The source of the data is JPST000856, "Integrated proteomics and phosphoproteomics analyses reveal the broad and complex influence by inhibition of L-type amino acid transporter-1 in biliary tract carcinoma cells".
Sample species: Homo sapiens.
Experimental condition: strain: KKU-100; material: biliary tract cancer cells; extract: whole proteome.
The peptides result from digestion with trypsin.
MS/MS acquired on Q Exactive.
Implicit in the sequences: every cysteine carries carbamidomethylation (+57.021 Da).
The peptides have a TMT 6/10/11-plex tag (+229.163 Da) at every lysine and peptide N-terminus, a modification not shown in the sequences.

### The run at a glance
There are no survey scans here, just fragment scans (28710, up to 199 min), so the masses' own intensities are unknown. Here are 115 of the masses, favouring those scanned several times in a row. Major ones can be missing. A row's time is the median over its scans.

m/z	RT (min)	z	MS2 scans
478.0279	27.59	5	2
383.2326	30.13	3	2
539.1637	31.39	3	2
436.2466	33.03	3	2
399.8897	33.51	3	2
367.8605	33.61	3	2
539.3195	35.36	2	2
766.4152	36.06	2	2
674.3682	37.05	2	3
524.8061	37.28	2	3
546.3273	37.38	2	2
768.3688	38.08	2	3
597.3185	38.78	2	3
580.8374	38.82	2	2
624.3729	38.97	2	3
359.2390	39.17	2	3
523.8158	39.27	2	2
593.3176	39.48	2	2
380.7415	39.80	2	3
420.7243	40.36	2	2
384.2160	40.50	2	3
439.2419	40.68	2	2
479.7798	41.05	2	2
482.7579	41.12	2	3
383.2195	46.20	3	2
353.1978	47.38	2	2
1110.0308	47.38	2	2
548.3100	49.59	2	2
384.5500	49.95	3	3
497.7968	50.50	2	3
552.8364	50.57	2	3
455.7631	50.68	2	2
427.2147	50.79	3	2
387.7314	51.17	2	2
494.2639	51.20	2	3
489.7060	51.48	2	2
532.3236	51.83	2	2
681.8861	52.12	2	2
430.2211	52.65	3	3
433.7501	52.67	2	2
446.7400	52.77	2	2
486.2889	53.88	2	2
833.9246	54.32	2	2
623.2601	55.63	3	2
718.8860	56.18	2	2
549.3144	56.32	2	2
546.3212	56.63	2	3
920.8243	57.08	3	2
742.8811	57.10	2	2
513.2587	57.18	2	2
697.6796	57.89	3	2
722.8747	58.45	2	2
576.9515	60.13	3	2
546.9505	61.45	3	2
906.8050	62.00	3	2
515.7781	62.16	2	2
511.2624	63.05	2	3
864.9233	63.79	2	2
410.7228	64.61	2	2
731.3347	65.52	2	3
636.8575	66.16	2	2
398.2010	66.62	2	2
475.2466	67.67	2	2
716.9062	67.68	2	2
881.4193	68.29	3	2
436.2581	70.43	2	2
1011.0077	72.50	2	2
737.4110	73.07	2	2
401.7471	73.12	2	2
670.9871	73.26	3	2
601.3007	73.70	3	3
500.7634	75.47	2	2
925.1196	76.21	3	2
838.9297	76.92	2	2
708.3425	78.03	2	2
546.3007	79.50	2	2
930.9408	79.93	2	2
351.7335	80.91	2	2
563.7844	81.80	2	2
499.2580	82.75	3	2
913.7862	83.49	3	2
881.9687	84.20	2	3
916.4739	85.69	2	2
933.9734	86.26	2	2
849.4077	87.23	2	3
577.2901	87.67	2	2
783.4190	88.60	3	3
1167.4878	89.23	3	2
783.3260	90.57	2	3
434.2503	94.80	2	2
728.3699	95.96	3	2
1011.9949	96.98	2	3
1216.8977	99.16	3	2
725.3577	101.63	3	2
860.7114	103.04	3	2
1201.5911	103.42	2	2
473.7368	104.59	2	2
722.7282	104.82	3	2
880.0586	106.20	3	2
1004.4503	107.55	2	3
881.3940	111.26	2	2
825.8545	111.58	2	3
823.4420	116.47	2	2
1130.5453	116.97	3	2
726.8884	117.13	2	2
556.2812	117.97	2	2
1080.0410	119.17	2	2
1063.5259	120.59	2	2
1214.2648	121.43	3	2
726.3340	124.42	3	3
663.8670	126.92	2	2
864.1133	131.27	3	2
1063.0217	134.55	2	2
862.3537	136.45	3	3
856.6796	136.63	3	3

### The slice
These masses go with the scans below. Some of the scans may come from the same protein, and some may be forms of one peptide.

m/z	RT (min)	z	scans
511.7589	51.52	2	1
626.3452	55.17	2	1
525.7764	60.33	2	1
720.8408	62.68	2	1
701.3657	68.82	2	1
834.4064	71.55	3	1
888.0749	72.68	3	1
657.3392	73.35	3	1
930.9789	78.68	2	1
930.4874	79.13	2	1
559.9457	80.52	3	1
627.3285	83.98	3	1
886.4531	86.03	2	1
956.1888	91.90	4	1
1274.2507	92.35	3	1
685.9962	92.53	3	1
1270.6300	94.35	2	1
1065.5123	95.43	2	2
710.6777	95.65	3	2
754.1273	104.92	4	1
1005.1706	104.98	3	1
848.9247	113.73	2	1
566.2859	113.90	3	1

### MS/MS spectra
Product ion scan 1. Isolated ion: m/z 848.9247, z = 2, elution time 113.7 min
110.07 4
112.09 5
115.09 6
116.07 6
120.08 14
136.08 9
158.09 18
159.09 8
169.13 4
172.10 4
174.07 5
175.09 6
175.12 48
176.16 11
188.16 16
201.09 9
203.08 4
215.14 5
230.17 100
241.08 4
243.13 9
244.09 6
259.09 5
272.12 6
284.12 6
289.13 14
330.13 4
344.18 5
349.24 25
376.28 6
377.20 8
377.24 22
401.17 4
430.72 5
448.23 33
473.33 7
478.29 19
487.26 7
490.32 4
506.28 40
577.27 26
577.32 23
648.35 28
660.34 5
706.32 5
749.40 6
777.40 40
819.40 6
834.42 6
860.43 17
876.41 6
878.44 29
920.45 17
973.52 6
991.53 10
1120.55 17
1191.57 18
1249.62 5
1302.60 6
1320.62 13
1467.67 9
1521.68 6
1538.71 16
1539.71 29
Peptide: FEAAETLEEAAMR
Estimated confidence: high
From: Isoform N of Kinesin light chain 1 (KLC1, Q07866-6) (or a close relative)
Ion assignments: 175.12 is y1, 377.20 is y3, 448.23 is y4, 577.27 is y5, 706.32 is y6, 819.40 is y7, 920.45 is y8, 1191.57 is y11, 377.24 is b1, 506.28 is b2, 577.32 is b3, 648.35 is b4, 777.40 is b5, 878.44 is b6, 991.53 is b7, 1249.62 is b9, 158.09 is y1-NH3, 289.13 is y2-NH3, 1302.60 is y12-H2O, 860.43 is b6-H2O, 973.52 is b7-H2O, 349.24 is a1, 478.29 is a2, 749.40 is a5, 175.09 is internal AM-CO, 201.09 is internal EA, 203.08 is internal AM, 215.14 is internal TL, 241.08 is internal EE-H2O, 243.13 is internal LE, 259.09 is internal EE, 272.12 is internal EAA, 330.13 is internal EEA, 344.18 is internal ETL, 401.17 is internal EAAE, 112.09 is imm. R-NH3, 120.08 is imm. F, 230.17 is tag ion

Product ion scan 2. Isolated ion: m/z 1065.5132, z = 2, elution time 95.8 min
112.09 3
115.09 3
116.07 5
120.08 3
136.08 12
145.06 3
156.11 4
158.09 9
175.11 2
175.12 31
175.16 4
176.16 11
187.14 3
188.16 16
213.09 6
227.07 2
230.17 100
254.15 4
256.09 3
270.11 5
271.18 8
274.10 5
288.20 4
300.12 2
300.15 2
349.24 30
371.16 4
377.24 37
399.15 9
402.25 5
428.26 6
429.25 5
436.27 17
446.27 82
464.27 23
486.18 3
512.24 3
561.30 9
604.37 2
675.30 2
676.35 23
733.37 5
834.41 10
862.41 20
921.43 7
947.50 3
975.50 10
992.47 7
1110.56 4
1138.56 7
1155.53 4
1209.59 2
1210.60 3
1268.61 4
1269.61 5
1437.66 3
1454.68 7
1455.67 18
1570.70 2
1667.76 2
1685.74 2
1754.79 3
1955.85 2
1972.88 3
Peptide: FSPDGELYASGSEDGTLR
Estimated confidence: high
From: Serine-threonine kinase receptor-associated protein (STRAP, Q9Y3F4)
Ion assignments: 175.12 is y1, 288.20 is y2, 446.27 is y4, 561.30 is y5, 921.43 is y9, 992.47 is y10, 1155.53 is y11, 1268.61 is y12, 1454.68 is y14, 377.24 is b1, 464.27 is b2, 676.35 is b4, 733.37 is b5, 862.41 is b6, 975.50 is b7, 1138.56 is b8, 1209.59 is b9, 158.09 is y1-NH3, 271.18 is y2-NH3, 428.26 is y4-H2O, 429.25 is y4-NH3, 349.24 is a1, 436.27 is a2, 947.50 is a7, 1110.56 is a8, 145.06 is internal SG, 213.09 is internal PD, 256.09 is internal GSE-H2O, 270.11 is internal PDG, 274.10 is internal GSE, 300.12 is internal SPD, 300.15 is internal GEL, 399.15 is internal PDGE, 512.24 is internal PDGEL, 675.30 is internal PDGELY, 112.09 is imm. R-NH3, 120.08 is imm. F, 136.08 is imm. Y, 230.17 is tag ion, 1269.61 is y12 13C

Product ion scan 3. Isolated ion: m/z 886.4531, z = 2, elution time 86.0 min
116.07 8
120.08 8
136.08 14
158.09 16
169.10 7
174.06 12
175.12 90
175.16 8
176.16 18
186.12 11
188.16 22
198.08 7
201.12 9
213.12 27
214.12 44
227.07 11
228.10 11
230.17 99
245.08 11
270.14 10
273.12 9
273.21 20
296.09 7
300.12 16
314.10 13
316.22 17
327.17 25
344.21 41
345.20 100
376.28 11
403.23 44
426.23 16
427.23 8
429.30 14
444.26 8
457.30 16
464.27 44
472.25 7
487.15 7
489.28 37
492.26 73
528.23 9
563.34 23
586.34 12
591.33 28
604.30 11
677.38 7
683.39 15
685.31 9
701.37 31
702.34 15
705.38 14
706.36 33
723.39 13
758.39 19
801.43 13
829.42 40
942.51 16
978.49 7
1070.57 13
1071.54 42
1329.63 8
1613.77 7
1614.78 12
Peptide: NLEN[Deamidated]GALQPSDLDR
Estimated confidence: high
From: Serine/threonine-protein kinase 24 (STK24, Q9Y6E0)
Ion assignments: 175.12 is y1, 403.23 is y3, 702.34 is y6, 1071.54 is y10, 344.21 is b1, 457.30 is b2, 586.34 is b3, 701.37 is b4, 758.39 is b5, 829.42 is b6, 942.51 is b7, 1070.57 is b8, 158.09 is y1-NH3, 273.12 is y2-NH3, 685.31 is y6-NH3, 316.22 is a1, 429.30 is a2, 801.43 is a6, 300.12 is internal PSD, 426.23 is internal LQPS, 528.23 is internal PSDLD, 230.17 is tag ion

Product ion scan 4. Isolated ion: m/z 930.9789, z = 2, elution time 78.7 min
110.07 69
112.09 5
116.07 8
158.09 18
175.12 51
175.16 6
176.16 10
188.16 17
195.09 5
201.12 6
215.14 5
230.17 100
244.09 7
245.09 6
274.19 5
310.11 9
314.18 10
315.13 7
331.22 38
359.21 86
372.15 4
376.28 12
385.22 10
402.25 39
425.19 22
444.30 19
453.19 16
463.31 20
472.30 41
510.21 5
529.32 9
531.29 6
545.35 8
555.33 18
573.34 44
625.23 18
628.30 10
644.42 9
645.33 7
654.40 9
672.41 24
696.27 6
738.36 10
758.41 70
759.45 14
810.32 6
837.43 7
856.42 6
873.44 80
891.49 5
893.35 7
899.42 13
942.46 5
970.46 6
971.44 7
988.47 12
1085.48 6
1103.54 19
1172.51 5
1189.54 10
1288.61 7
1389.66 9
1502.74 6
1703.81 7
Peptide: ELTVSNN[Deamidated]DINEAGVR
Estimated confidence: high
From: Ribonuclease inhibitor (RNH1, P13489)
Ion assignments: 175.12 is y1, 274.19 is y2, 402.25 is y4, 531.29 is y5, 645.33 is y6, 758.41 is y7, 873.44 is y8, 988.47 is y9, 1189.54 is y11, 1288.61 is y12, 1389.66 is y13, 1502.74 is y14, 359.21 is b1, 472.30 is b2, 573.34 is b3, 672.41 is b4, 759.45 is b5, 1103.54 is b8, 158.09 is y1-NH3, 314.18 is y3-NH3, 385.22 is y4-NH3, 628.30 is y6-NH3, 856.42 is y8-NH3, 970.46 is y9-H2O, 971.44 is y9-NH3, 1085.48 is y10-NH3, 1172.51 is y11-NH3, 555.33 is b3-H2O, 654.40 is b4-H2O, 331.22 is a1, 444.30 is a2, 545.35 is a3, 644.42 is a4, 201.12 is internal TV, 215.14 is internal LT, 244.09 is internal NE, 315.13 is internal NEA, 372.15 is internal NEAG, 112.09 is imm. R-NH3, 230.17 is tag ion

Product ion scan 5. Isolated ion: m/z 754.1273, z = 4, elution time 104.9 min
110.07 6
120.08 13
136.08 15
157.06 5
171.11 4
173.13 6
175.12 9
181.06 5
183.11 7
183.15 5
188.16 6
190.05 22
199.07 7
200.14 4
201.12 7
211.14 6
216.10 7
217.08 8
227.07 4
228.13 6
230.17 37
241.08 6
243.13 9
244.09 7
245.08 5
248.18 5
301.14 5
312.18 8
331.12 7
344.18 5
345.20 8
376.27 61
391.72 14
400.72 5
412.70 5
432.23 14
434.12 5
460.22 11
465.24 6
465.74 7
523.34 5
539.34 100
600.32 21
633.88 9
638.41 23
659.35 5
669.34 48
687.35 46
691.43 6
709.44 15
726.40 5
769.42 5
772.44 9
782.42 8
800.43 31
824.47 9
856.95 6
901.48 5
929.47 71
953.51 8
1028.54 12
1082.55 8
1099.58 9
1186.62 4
Peptide: DSPASLEVASSQSSENLEEDAVYK
Estimated confidence: high
From: Caspase-4 (CASP4, P49662)
Ion assignments: 376.27 is y1, 539.34 is y2, 638.41 is y3, 709.44 is y4, 824.47 is y5, 953.51 is y6, 1082.55 is y7, 345.20 is b1, 432.23 is b2, 600.32 is b4, 687.35 is b5, 800.43 is b6, 929.47 is b7, 1028.54 is b8, 1099.58 is b9, 1186.62 is b10, 691.43 is y4-H2O, 669.34 is b5-H2O, 782.42 is b6-H2O, 659.35 is a5, 772.44 is a6, 901.48 is a7, 171.11 is internal VA, 173.13 is internal SL-CO, 183.11 is internal SL-H2O, 199.07 is internal SE-H2O, 200.14 is internal NL-CO, 201.12 is internal SL, 216.10 is internal SQ, 217.08 is internal SE, 227.07 is internal ED-H2O, 228.13 is internal NL, 243.13 is internal LE, 244.09 is internal EN, 245.08 is internal ED, 331.12 is internal SEN, 136.08 is imm. Y, 230.17 is tag ion

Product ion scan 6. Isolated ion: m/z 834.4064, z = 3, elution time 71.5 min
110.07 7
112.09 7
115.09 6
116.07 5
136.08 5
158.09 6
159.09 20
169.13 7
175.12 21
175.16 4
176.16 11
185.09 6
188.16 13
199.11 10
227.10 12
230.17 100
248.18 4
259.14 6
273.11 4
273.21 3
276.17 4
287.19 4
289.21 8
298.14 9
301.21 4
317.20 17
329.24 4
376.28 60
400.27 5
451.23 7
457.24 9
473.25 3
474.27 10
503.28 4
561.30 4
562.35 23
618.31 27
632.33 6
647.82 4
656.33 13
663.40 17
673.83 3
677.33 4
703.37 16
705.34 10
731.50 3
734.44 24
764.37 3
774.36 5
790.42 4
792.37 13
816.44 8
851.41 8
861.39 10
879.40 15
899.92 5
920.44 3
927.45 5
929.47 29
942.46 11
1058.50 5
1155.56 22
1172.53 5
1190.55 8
Peptide: SWDSSSPVDRPEPEAASPTTR
Estimated confidence: high
From: Zinc finger C3HC-type protein 1 (ZC3HC1, Q86WB0)
Ion assignments: 175.12 is y1, 276.17 is y2, 474.27 is y4, 561.30 is y5, 632.33 is y6, 703.37 is y7, 929.47 is y9, 1058.50 is y10, 1155.56 is y11, 656.33 is y12^2, 942.46 is y18^2, 317.20 is b1, 503.28 is b2, 618.31 is b3, 705.34 is b4, 792.37 is b5, 879.40 is b6, 1190.55 is b9, 673.83 is b10^2, 899.92 is b14^2, 158.09 is y1-NH3, 259.14 is y2-NH3, 457.24 is y4-NH3, 647.82 is y12-NH3^2, 774.36 is b5-H2O, 861.39 is b6-H2O, 1172.53 is b9-H2O, 289.21 is a1, 764.37 is a5, 851.41 is a6, 185.09 is internal SP, 199.11 is internal PT, 227.10 is internal PE, 298.14 is internal PEA, 112.09 is imm. R-NH3, 159.09 is imm. W, 230.17 is tag ion

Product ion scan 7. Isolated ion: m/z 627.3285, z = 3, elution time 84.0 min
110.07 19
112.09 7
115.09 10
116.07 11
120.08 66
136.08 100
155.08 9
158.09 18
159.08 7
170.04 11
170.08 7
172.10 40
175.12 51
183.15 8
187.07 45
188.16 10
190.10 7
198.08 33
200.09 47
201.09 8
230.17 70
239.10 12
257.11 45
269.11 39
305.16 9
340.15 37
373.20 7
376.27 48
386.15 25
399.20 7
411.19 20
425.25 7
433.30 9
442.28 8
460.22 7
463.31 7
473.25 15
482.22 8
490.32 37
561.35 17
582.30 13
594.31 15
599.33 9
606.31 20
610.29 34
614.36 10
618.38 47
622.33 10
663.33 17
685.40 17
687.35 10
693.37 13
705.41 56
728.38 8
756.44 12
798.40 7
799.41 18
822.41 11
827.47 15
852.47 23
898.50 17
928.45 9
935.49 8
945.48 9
Peptide: TREEAELEANSVFR
Estimated confidence: fairly high
From: UMP-CMP kinase 2, mitochondrial (CMPK2, Q5EBM0)
Ion assignments: 175.12 is y1, 622.33 is y5, 693.37 is y6, 822.41 is y7, 935.49 is y8, 373.20 is b4^2, 945.48 is b6, 473.25 is b6^2, 594.31 is b8^2, 158.09 is y1-NH3, 305.16 is y2-NH3, 599.33 is b3-NH3, 728.38 is b4-NH3, 799.41 is b5-NH3, 928.45 is b6-NH3, 112.09 is imm. R-NH3, 120.08 is imm. F, 230.17 is tag ion

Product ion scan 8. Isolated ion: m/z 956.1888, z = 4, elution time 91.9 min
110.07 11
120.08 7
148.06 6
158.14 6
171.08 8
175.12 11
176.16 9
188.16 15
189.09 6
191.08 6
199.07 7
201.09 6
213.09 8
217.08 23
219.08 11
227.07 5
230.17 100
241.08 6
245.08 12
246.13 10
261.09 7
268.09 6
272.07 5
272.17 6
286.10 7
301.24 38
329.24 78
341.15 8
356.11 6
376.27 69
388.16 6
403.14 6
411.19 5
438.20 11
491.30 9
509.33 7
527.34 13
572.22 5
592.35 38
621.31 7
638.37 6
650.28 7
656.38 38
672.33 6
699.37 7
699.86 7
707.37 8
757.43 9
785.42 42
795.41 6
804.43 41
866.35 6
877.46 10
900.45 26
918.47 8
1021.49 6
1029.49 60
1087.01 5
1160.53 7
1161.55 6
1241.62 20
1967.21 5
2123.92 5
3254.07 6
Peptide: VPTEEN[Deamidated]EMSSEADMECLNQRPPENPDTDK
Estimated confidence: high
From: Heat shock protein 105 kDa (HSPH1, Q92598)
Ion assignments: 376.27 is y1, 491.30 is y2, 592.35 is y3, 707.37 is y4, 804.43 is y5, 918.47 is y6, 1241.62 is y9, 621.31 is y9^2, 699.37 is y10^2, 1021.49 is y15^2, 1087.01 is y16^2, 329.24 is b1, 527.34 is b3, 656.38 is b4, 785.42 is b5, 900.45 is b6, 1029.49 is b7, 1160.53 is b8, 509.33 is b3-H2O, 638.37 is b4-H2O, 301.24 is a1, 757.43 is a5, 189.09 is internal SE-CO, 191.08 is internal MS-CO, 199.07 is internal SE-H2O, 201.09 is internal EA, 213.09 is internal PD, 217.08 is internal SE, 219.08 is internal MS, 227.07 is internal EN[Deamidated]-H2O, 245.08 is internal EN[Deamidated], 261.09 is internal EM, 341.15 is internal PEN, 388.16 is internal CLN, 403.14 is internal SEAD, 438.20 is internal PPEN, 572.22 is internal PTEEN[Deamidated], 650.28 is internal PPENPD, 230.17 is tag ion, 699.86 is y10^2 13C

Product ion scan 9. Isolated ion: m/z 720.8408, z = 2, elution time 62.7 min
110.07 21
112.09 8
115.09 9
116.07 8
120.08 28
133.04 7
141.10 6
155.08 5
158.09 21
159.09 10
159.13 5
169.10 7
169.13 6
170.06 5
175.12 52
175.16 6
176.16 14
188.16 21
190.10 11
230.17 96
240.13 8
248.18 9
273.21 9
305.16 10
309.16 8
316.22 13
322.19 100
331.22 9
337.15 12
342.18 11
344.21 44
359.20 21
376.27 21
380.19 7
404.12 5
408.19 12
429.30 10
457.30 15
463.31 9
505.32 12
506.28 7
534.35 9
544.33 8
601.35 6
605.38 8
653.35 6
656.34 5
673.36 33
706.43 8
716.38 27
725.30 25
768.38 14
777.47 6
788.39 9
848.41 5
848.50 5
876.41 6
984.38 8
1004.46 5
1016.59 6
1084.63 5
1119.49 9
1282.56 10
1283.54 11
Peptide: NLSGDCQDFR
Estimated confidence: high
From: Microtubule-actin cross-linking factor 1, isoforms 6/7 (MACF1, O94854)
Ion assignments: 175.12 is y1, 322.19 is y2, 725.30 is y5, 984.38 is y8, 344.21 is b1, 457.30 is b2, 544.33 is b3, 601.35 is b4, 716.38 is b5, 876.41 is b6, 1004.46 is b7, 1119.49 is b8, 158.09 is y1-NH3, 305.16 is y2-NH3, 316.22 is a1, 429.30 is a2, 848.41 is a6, 404.12 is internal DCQ, 112.09 is imm. R-NH3, 120.08 is imm. F, 133.04 is imm. C(cam), 230.17 is tag ion

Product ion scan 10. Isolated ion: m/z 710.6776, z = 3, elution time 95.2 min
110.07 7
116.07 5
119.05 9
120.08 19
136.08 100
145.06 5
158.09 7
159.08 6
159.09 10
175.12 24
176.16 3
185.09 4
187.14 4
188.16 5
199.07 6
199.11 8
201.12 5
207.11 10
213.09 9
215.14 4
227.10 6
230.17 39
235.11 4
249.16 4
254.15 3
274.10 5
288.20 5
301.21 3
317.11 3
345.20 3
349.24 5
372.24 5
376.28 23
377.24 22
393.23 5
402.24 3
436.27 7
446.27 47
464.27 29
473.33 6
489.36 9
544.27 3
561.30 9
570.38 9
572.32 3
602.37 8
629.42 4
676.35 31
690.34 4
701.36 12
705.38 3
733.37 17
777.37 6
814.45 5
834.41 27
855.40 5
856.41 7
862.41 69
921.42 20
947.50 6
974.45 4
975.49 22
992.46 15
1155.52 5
The same neutral mass as scan 2, at another charge. Recurring here: that scan's b7, y1, y2, y4, y5, y9, y10 and y11.
Peptide: FSPDGELYASGSEDGTLR
Estimated confidence: high
From: Serine-threonine kinase receptor-associated protein (STRAP, Q9Y3F4)
Ion assignments: 175.12 is y1, 288.20 is y2, 446.27 is y4, 561.30 is y5, 690.34 is y6, 777.37 is y7, 921.42 is y9, 992.46 is y10, 1155.52 is y11, 377.24 is b1, 464.27 is b2, 676.35 is b4, 733.37 is b5, 862.41 is b6, 975.49 is b7, 158.09 is y1-NH3, 544.27 is y5-NH3, 974.45 is y10-H2O, 349.24 is a1, 436.27 is a2, 705.38 is a5, 834.41 is a6, 947.50 is a7, 145.06 is internal SG, 159.08 is internal AS, 185.09 is internal SP, 187.14 is internal TL-CO, 207.11 is internal YA-CO, 213.09 is internal PD, 215.14 is internal TL, 235.11 is internal YA, 274.10 is internal GSE, 120.08 is imm. F, 136.08 is imm. Y, 230.17 is tag ion

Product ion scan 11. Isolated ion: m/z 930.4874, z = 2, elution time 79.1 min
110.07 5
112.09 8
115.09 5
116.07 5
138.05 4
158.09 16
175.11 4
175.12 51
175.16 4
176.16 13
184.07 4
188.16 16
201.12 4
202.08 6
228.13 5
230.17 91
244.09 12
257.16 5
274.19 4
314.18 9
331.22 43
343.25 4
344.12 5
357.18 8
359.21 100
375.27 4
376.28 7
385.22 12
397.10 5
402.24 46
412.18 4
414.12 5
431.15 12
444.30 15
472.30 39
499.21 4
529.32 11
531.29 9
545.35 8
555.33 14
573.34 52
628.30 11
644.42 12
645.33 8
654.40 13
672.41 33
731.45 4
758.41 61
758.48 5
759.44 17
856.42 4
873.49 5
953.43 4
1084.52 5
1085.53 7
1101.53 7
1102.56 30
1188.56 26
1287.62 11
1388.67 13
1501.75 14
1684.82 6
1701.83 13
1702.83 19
Relative to scan 4, the neutral mass is about 0.98 Da lighter. Shared peaks include scan 4's b4, b5, y1, y2, y4, y5, y6 and y7. Moved by the same mass: that scan's b8 to 1102.56, y11 to 1188.56, y12 to 1287.62, y13 to 1388.67, y14 to 1501.75.
Peptide: ELTVSNNDINEAGVR
Estimated confidence: high
From: Ribonuclease inhibitor (RNH1, P13489)
Ion assignments: 175.12 is y1, 274.19 is y2, 402.24 is y4, 531.29 is y5, 645.33 is y6, 758.41 is y7, 1101.53 is y10, 1188.56 is y11, 1287.62 is y12, 1388.67 is y13, 1501.75 is y14, 359.21 is b1, 472.30 is b2, 573.34 is b3, 672.41 is b4, 759.44 is b5, 873.49 is b6, 1102.56 is b8, 158.09 is y1-NH3, 257.16 is y2-NH3, 314.18 is y3-NH3, 385.22 is y4-NH3, 628.30 is y6-NH3, 856.42 is y8-NH3, 555.33 is b3-H2O, 654.40 is b4-H2O, 1085.53 is b8-NH3, 331.22 is a1, 444.30 is a2, 545.35 is a3, 644.42 is a4, 731.45 is a5, 184.07 is internal SN-H2O, 201.12 is internal TV, 202.08 is internal SN, 228.13 is internal IN, 244.09 is internal NE, 344.12 is internal NND, 357.18 is internal INE, 431.15 is internal SNND, 112.09 is imm. R-NH3, 230.17 is tag ion

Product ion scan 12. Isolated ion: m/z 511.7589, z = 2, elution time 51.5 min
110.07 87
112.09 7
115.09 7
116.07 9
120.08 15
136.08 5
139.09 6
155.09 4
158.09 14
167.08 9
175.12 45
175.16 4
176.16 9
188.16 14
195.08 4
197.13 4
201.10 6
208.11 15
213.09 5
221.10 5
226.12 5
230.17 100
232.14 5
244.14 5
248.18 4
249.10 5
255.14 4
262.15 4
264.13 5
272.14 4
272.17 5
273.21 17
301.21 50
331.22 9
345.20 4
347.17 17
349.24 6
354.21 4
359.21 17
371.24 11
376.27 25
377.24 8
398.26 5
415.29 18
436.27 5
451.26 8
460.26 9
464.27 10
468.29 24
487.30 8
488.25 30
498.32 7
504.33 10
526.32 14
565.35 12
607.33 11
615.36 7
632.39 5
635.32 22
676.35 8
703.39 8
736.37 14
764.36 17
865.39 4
Peptide: FSPDGN[Deamidated]R
Estimated confidence: fairly high
From: WD repeat-containing protein 1 (WDR1, O75083)
Ion assignments: 175.12 is y1, 347.17 is y3, 377.24 is b1, 464.27 is b2, 676.35 is b4, 158.09 is y1-NH3, 272.14 is y2-H2O, 349.24 is a1, 436.27 is a2, 112.09 is imm. R-NH3, 120.08 is imm. F, 230.17 is tag ion

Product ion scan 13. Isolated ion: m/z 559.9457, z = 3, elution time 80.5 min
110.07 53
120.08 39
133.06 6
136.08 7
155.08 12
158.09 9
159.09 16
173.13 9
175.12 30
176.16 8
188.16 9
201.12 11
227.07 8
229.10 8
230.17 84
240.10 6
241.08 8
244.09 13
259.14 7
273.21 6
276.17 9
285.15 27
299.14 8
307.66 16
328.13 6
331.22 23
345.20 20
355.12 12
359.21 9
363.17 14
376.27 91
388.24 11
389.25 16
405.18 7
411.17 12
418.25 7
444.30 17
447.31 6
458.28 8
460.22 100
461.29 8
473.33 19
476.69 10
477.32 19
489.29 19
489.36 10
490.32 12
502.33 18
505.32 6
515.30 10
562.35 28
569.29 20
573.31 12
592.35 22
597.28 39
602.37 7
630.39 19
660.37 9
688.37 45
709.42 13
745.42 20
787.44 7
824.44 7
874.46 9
Peptide: N[Deamidated]DHQEDFWK
Estimated confidence: high
From: Aminopeptidase B (RNPEP, Q9H4A4)
Ion assignments: 376.27 is y1, 562.35 is y2, 709.42 is y3, 824.44 is y4, 345.20 is b1, 460.22 is b2, 597.28 is b3, 299.14 is b3^2, 363.17 is b4^2, 476.69 is b6-NH3^2, 569.29 is a3, 110.07 is imm. H, 120.08 is imm. F, 159.09 is imm. W, 230.17 is tag ion

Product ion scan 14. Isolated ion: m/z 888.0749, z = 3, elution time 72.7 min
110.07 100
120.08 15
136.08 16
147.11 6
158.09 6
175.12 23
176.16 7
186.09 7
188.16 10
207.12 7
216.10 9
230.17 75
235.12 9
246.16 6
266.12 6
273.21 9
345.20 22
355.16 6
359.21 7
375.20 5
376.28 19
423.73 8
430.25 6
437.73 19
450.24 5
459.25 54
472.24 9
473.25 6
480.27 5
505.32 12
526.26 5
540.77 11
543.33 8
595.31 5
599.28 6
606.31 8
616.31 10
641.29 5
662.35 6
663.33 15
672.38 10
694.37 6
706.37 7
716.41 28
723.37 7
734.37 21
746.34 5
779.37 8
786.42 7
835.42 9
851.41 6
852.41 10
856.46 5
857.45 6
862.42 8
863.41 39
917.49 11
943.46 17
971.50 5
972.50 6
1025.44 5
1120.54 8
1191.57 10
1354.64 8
Peptide: N[Deamidated]NFGAEPPHQN[Deamidated]GECYPNEK
Estimated confidence: medium
From: Heat shock protein 105 kDa (HSPH1, Q92598), if the peptide is right
Ion assignments: 376.28 is y1, 505.32 is y2, 716.41 is y4, 345.20 is b1, 606.31 is b3, 663.33 is b4, 734.37 is b5, 863.41 is b6, 706.37 is a5, 835.42 is a6, 207.12 is internal PH-CO, 235.12 is internal PH, 266.12 is internal HQ, 355.16 is internal GAEP, 110.07 is imm. H, 120.08 is imm. F, 136.08 is imm. Y, 230.17 is tag ion

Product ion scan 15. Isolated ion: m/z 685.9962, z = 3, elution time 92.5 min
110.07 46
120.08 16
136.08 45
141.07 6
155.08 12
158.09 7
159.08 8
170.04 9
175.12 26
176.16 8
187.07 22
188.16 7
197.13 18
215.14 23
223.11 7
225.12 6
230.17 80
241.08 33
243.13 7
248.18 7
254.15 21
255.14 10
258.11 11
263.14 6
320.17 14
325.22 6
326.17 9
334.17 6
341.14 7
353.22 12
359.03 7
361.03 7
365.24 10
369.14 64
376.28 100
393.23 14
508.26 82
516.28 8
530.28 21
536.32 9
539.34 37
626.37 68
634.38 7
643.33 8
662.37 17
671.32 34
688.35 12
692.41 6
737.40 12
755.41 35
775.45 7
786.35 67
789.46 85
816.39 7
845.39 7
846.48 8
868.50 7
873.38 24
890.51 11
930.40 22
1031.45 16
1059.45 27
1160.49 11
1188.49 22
Peptide: YDYN[Deamidated]SGEELESYK
Estimated confidence: high
From: Serine-threonine kinase receptor-associated protein (STRAP, Q9Y3F4)
Ion assignments: 376.28 is y1, 539.34 is y2, 626.37 is y3, 755.41 is y4, 868.50 is y5, 393.23 is b1, 508.26 is b2, 671.32 is b3, 786.35 is b4, 873.38 is b5, 930.40 is b6, 1059.45 is b7, 1188.49 is b8, 737.40 is y4-H2O, 365.24 is a1, 643.33 is a3, 845.39 is a5, 1031.45 is a7, 1160.49 is a8, 159.08 is internal GE-CO, 187.07 is internal GE, 215.14 is internal EL-CO, 225.12 is internal EL-H2O, 243.13 is internal EL, 136.08 is imm. Y, 230.17 is tag ion

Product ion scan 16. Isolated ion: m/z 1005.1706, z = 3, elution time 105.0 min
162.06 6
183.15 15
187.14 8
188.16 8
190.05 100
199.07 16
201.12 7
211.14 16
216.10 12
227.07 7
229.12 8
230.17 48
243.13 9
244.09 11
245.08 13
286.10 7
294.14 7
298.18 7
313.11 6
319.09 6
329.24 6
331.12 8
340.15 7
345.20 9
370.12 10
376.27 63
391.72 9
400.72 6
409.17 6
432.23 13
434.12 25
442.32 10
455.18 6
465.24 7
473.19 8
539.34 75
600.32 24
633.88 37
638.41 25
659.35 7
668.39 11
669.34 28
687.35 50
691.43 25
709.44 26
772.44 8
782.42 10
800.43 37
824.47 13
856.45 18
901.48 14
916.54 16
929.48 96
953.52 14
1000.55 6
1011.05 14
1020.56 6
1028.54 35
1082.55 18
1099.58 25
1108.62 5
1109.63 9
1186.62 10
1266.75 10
Same neutral mass as scan 5, in a different charge state and at about the same time. Shared peaks include scan 5's b10, y1, y2, y3, y4, y5, y6 and y7.
Peptide: DSPASLEVASSQSSENLEEDAVYK
Estimated confidence: high
From: Caspase-4 (CASP4, P49662)
Ion assignments: 376.27 is y1, 539.34 is y2, 638.41 is y3, 709.44 is y4, 824.47 is y5, 953.52 is y6, 1082.55 is y7, 345.20 is b1, 432.23 is b2, 600.32 is b4, 687.35 is b5, 800.43 is b6, 929.48 is b7, 1028.54 is b8, 1099.58 is b9, 1186.62 is b10, 691.43 is y4-H2O, 669.34 is b5-H2O, 782.42 is b6-H2O, 659.35 is a5, 772.44 is a6, 901.48 is a7, 1000.55 is a8, 201.12 is internal SL, 216.10 is internal SQ, 227.07 is internal ED-H2O, 229.12 is internal EV, 243.13 is internal LE, 244.09 is internal EN, 245.08 is internal ED, 313.11 is internal SEN-H2O, 331.12 is internal SEN, 230.17 is tag ion

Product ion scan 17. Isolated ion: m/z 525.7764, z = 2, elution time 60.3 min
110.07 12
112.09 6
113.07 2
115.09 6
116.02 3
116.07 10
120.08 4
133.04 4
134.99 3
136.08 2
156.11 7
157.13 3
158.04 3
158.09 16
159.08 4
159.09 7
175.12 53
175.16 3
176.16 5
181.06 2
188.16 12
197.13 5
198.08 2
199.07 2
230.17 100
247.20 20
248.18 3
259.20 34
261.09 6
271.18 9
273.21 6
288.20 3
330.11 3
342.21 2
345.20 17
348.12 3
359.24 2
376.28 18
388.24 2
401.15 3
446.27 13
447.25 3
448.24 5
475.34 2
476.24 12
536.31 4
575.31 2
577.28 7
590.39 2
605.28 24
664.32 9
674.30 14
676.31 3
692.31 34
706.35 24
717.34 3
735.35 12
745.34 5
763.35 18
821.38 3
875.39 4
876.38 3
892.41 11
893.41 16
Peptide: DMESALR
Estimated confidence: high
From: Caspase-4 (CASP4, P49662)
Ion assignments: 175.12 is y1, 288.20 is y2, 359.24 is y3, 446.27 is y4, 575.31 is y5, 706.35 is y6, 345.20 is b1, 476.24 is b2, 605.28 is b3, 692.31 is b4, 763.35 is b5, 158.09 is y1-NH3, 271.18 is y2-NH3, 342.21 is y3-NH3, 674.30 is b4-H2O, 745.34 is b5-H2O, 448.24 is a2, 577.28 is a3, 664.32 is a4, 735.35 is a5, 159.08 is internal SA, 261.09 is internal ME, 330.11 is internal MES-H2O, 348.12 is internal MES, 112.09 is imm. R-NH3, 230.17 is tag ion

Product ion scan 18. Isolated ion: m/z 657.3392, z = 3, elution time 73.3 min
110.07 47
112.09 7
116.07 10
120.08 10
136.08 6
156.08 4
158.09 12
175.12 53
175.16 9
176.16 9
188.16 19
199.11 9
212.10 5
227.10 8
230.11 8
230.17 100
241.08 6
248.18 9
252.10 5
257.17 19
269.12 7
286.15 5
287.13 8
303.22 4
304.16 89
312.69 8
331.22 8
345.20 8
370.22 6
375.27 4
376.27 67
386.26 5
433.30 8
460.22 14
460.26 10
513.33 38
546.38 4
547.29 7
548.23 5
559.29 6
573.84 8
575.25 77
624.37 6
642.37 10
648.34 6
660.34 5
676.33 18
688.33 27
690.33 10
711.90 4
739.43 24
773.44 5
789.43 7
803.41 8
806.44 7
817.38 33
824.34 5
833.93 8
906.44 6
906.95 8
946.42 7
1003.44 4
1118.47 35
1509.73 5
Peptide: TESELKFEEDER
Estimated confidence: high
From: Microtubule-actin cross-linking factor 1, isoforms 6/7 (MACF1, O94854)
Ion assignments: 175.12 is y1, 304.16 is y2, 548.23 is y4, 824.34 is y6, 331.22 is b1, 460.26 is b2, 547.29 is b3, 676.33 is b4, 573.84 is b6^2, 711.90 is b8^2, 833.93 is b10^2, 158.09 is y1-NH3, 286.15 is y2-H2O, 287.13 is y2-NH3, 303.22 is a1, 648.34 is a4, 112.09 is imm. R-NH3, 120.08 is imm. F, 230.17 is tag ion

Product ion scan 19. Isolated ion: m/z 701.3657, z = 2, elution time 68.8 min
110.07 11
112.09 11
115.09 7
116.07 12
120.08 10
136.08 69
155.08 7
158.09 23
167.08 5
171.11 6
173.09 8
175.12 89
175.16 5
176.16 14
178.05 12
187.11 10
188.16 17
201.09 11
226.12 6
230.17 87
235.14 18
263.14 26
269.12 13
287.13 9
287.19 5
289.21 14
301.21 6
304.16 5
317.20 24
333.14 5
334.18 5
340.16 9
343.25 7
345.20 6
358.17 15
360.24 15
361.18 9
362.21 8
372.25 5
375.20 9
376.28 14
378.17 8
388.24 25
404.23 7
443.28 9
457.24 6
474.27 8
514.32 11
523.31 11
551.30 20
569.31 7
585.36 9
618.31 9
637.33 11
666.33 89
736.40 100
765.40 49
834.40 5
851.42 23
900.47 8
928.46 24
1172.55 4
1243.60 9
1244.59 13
Peptide: SAYN[Deamidated]VYVAER
Estimated confidence: high
From: Transcription factor A, mitochondrial (TFAM, Q00059)
Ion assignments: 175.12 is y1, 304.16 is y2, 375.20 is y3, 474.27 is y4, 637.33 is y5, 736.40 is y6, 851.42 is y7, 317.20 is b1, 388.24 is b2, 551.30 is b3, 666.33 is b4, 765.40 is b5, 928.46 is b6, 158.09 is y1-NH3, 287.13 is y2-NH3, 358.17 is y3-NH3, 457.24 is y4-NH3, 834.40 is y7-NH3, 289.21 is a1, 360.24 is a2, 523.31 is a3, 900.47 is a6, 171.11 is internal VA, 173.09 is internal AE-CO, 201.09 is internal AE, 235.14 is internal VY-CO, 263.14 is internal VY, 334.18 is internal YVA, 362.21 is internal VYV, 378.17 is internal YN[Deamidated]V, 112.09 is imm. R-NH3, 136.08 is imm. Y, 230.17 is tag ion

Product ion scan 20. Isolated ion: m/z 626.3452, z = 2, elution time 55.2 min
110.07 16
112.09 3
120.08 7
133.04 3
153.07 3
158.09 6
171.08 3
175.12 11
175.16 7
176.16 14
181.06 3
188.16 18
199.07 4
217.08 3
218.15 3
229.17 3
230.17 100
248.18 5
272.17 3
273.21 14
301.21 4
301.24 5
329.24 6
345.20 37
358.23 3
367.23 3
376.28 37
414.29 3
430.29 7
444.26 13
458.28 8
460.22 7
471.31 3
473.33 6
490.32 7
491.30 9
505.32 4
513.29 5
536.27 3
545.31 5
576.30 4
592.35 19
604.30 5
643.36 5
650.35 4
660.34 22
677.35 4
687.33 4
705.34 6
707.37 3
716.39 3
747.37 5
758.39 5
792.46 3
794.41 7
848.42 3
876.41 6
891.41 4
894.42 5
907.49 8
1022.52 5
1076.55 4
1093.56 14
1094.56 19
Peptide: N[Deamidated]LSDSEK
Estimated confidence: high
From: Transcription factor A, mitochondrial (TFAM, Q00059)
Ion assignments: 376.28 is y1, 505.32 is y2, 592.35 is y3, 707.37 is y4, 794.41 is y5, 907.49 is y6, 345.20 is b1, 458.28 is b2, 545.31 is b3, 660.34 is b4, 747.37 is b5, 876.41 is b6, 430.29 is a2, 848.42 is a6, 230.17 is tag ion

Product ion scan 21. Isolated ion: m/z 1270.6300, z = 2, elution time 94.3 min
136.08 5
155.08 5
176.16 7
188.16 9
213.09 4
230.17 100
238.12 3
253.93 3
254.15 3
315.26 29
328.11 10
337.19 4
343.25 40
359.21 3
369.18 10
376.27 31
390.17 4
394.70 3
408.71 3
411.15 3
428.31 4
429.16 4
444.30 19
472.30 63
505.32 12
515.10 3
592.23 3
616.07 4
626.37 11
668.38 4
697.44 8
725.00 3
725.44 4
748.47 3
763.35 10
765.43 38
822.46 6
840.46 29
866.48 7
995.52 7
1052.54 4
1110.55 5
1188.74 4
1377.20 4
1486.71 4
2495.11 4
Peptide: IEPGVDPDDTYNETPYEK
Estimated confidence: high
From: Aminopeptidase B (RNPEP, Q9H4A4)
Ion assignments: 376.27 is y1, 505.32 is y2, 668.38 is y3, 765.43 is y4, 866.48 is y5, 995.52 is y6, 343.25 is b1, 472.30 is b2, 626.37 is b4, 725.44 is b5, 840.46 is b6, 1052.54 is b8, 822.46 is b6-H2O, 315.26 is a1, 444.30 is a2, 697.44 is a5, 155.08 is internal PG, 213.09 is internal DP, 254.15 is internal PGV, 328.11 is internal DPD, 369.18 is internal PGVD, 390.17 is internal PYE, 429.16 is internal PDDT, 592.23 is internal PDDTY, 136.08 is imm. Y, 230.17 is tag ion

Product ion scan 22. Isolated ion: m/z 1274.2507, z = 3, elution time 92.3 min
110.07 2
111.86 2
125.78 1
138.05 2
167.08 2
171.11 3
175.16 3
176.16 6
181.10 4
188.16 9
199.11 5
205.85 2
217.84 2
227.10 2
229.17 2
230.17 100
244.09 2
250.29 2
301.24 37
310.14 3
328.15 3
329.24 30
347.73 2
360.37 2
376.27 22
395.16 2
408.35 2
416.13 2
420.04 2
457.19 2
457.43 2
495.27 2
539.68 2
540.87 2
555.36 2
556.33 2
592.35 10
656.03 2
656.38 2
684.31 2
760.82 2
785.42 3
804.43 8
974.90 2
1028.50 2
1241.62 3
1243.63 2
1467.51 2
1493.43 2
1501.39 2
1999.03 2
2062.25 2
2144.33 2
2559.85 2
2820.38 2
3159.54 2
Against scan 8, the neutral mass is about 1.00 Da lighter. Shared peaks include scan 8's b1, b4, b5, y1, y3, y5 and y9. Shifted by that mass: that scan's b7 to 1028.50.
Peptide: VPTEENEMSSEADMECLNQRPPENPDTDK
Estimated confidence: fairly high
From: Heat shock protein 105 kDa (HSPH1, Q92598)
Ion assignments: 376.27 is y1, 592.35 is y3, 804.43 is y5, 1241.62 is y9, 329.24 is b1, 656.38 is b4, 785.42 is b5, 1028.50 is b7, 301.24 is a1, 310.14 is internal PTE-H2O, 328.15 is internal PTE, 457.19 is internal PTEE, 230.17 is tag ion

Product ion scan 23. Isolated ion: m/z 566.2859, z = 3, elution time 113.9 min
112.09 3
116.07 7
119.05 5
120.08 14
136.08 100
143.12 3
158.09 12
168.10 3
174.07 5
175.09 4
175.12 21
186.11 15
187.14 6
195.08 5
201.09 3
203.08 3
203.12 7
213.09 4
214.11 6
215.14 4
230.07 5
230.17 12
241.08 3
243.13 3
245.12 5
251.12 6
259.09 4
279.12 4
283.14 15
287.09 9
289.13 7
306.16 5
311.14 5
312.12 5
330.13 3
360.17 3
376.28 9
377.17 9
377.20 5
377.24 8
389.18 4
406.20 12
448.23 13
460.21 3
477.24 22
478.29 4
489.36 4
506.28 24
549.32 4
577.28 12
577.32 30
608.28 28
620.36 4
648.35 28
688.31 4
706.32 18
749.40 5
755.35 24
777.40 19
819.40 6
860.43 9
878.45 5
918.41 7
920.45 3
The same neutral mass as scan 1, at another charge and at about the same time. Recurring here: that scan's b6, y1, y3, y4, y5, y6, y7 and y8.
Peptide: FEAAETLEEAAMR
Estimated confidence: high
From: Isoform N of Kinesin light chain 1 (KLC1, Q07866-6) (or a close relative)
Ion assignments: 175.12 is y1, 306.16 is y2, 377.20 is y3, 448.23 is y4, 577.28 is y5, 706.32 is y6, 819.40 is y7, 920.45 is y8, 377.24 is b1, 506.28 is b2, 577.32 is b3, 648.35 is b4, 777.40 is b5, 878.45 is b6, 158.09 is y1-NH3, 289.13 is y2-NH3, 360.17 is y3-NH3, 688.31 is y6-H2O, 860.43 is b6-H2O, 478.29 is a2, 549.32 is a3, 620.36 is a4, 749.40 is a5, 312.12 is internal EEA-H2O, 330.13 is internal EEA, 112.09 is imm. R-NH3, 120.08 is imm. F, 230.17 is tag ion

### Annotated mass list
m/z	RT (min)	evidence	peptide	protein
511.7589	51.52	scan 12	FSPDGN[Deamidated]R	WDR1
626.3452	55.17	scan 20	N[Deamidated]LSDSEK	TFAM
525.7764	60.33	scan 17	DMESALR	CASP4
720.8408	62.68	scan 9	NLSGDCQDFR	MACF1
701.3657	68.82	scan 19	SAYN[Deamidated]VYVAER	TFAM
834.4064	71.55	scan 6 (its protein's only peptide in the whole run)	SWDSSSPVDRPEPEAASPTTR	ZC3HC1 (rests on one peptide)
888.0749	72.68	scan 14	N[Deamidated]NFGAEPPHQN[Deamidated]GECYPNEK (uncertain)	HSPH1, if the peptide is right
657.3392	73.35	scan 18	TESELKFEEDER	MACF1
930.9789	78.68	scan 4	ELTVSNN[Deamidated]DINEAGVR	RNH1
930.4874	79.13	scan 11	ELTVSNNDINEAGVR	RNH1
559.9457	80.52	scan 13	N[Deamidated]DHQEDFWK	RNPEP
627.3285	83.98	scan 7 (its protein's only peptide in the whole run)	TREEAELEANSVFR	CMPK2 (rests on one peptide)
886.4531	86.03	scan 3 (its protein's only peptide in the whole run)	NLEN[Deamidated]GALQPSDLDR	STK24 (rests on one peptide)
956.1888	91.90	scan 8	VPTEEN[Deamidated]EMSSEADMECLNQRPPENPDTDK	HSPH1
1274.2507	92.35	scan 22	VPTEENEMSSEADMECLNQRPPENPDTDK	HSPH1
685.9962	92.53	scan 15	YDYN[Deamidated]SGEELESYK	STRAP
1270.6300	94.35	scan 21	IEPGVDPDDTYNETPYEK	RNPEP
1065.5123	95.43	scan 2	FSPDGELYASGSEDGTLR	STRAP
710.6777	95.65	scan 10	FSPDGELYASGSEDGTLR	STRAP
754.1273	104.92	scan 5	DSPASLEVASSQSSENLEEDAVYK	CASP4
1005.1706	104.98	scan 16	DSPASLEVASSQSSENLEEDAVYK	CASP4
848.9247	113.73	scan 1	FEAAETLEEAAMR	KLC1 (or a close relative)
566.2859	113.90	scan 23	FEAAETLEEAAMR	KLC1 (or a close relative)

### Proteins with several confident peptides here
- Scans 2, 10 and 15: 2 peptides of Serine-threonine kinase receptor-associated protein (STRAP, Q9Y3F4). These scans cover residues 250-262 and 273-290 of its 350 residues.
- Scans 5, 16 and 17: 2 peptides of Caspase-4 (CASP4, P49662). These scans cover residues 183-189 and 270-293 of its 377 residues.
- Scans 9 and 18: 2 peptides of Microtubule-actin cross-linking factor 1, isoforms 6/7 (MACF1, O94854). These scans cover residues 211-220 and 315-326 of its 3515 residues.
- Scans 13 and 21: 2 peptides of Aminopeptidase B (RNPEP, Q9H4A4). These scans cover residues 399-416 and 582-590 of its 650 residues.
- Scans 19 and 20: 2 peptides of Transcription factor A, mitochondrial (TFAM, Q00059). These scans cover residues 160-169 and 191-197 of its 246 residues.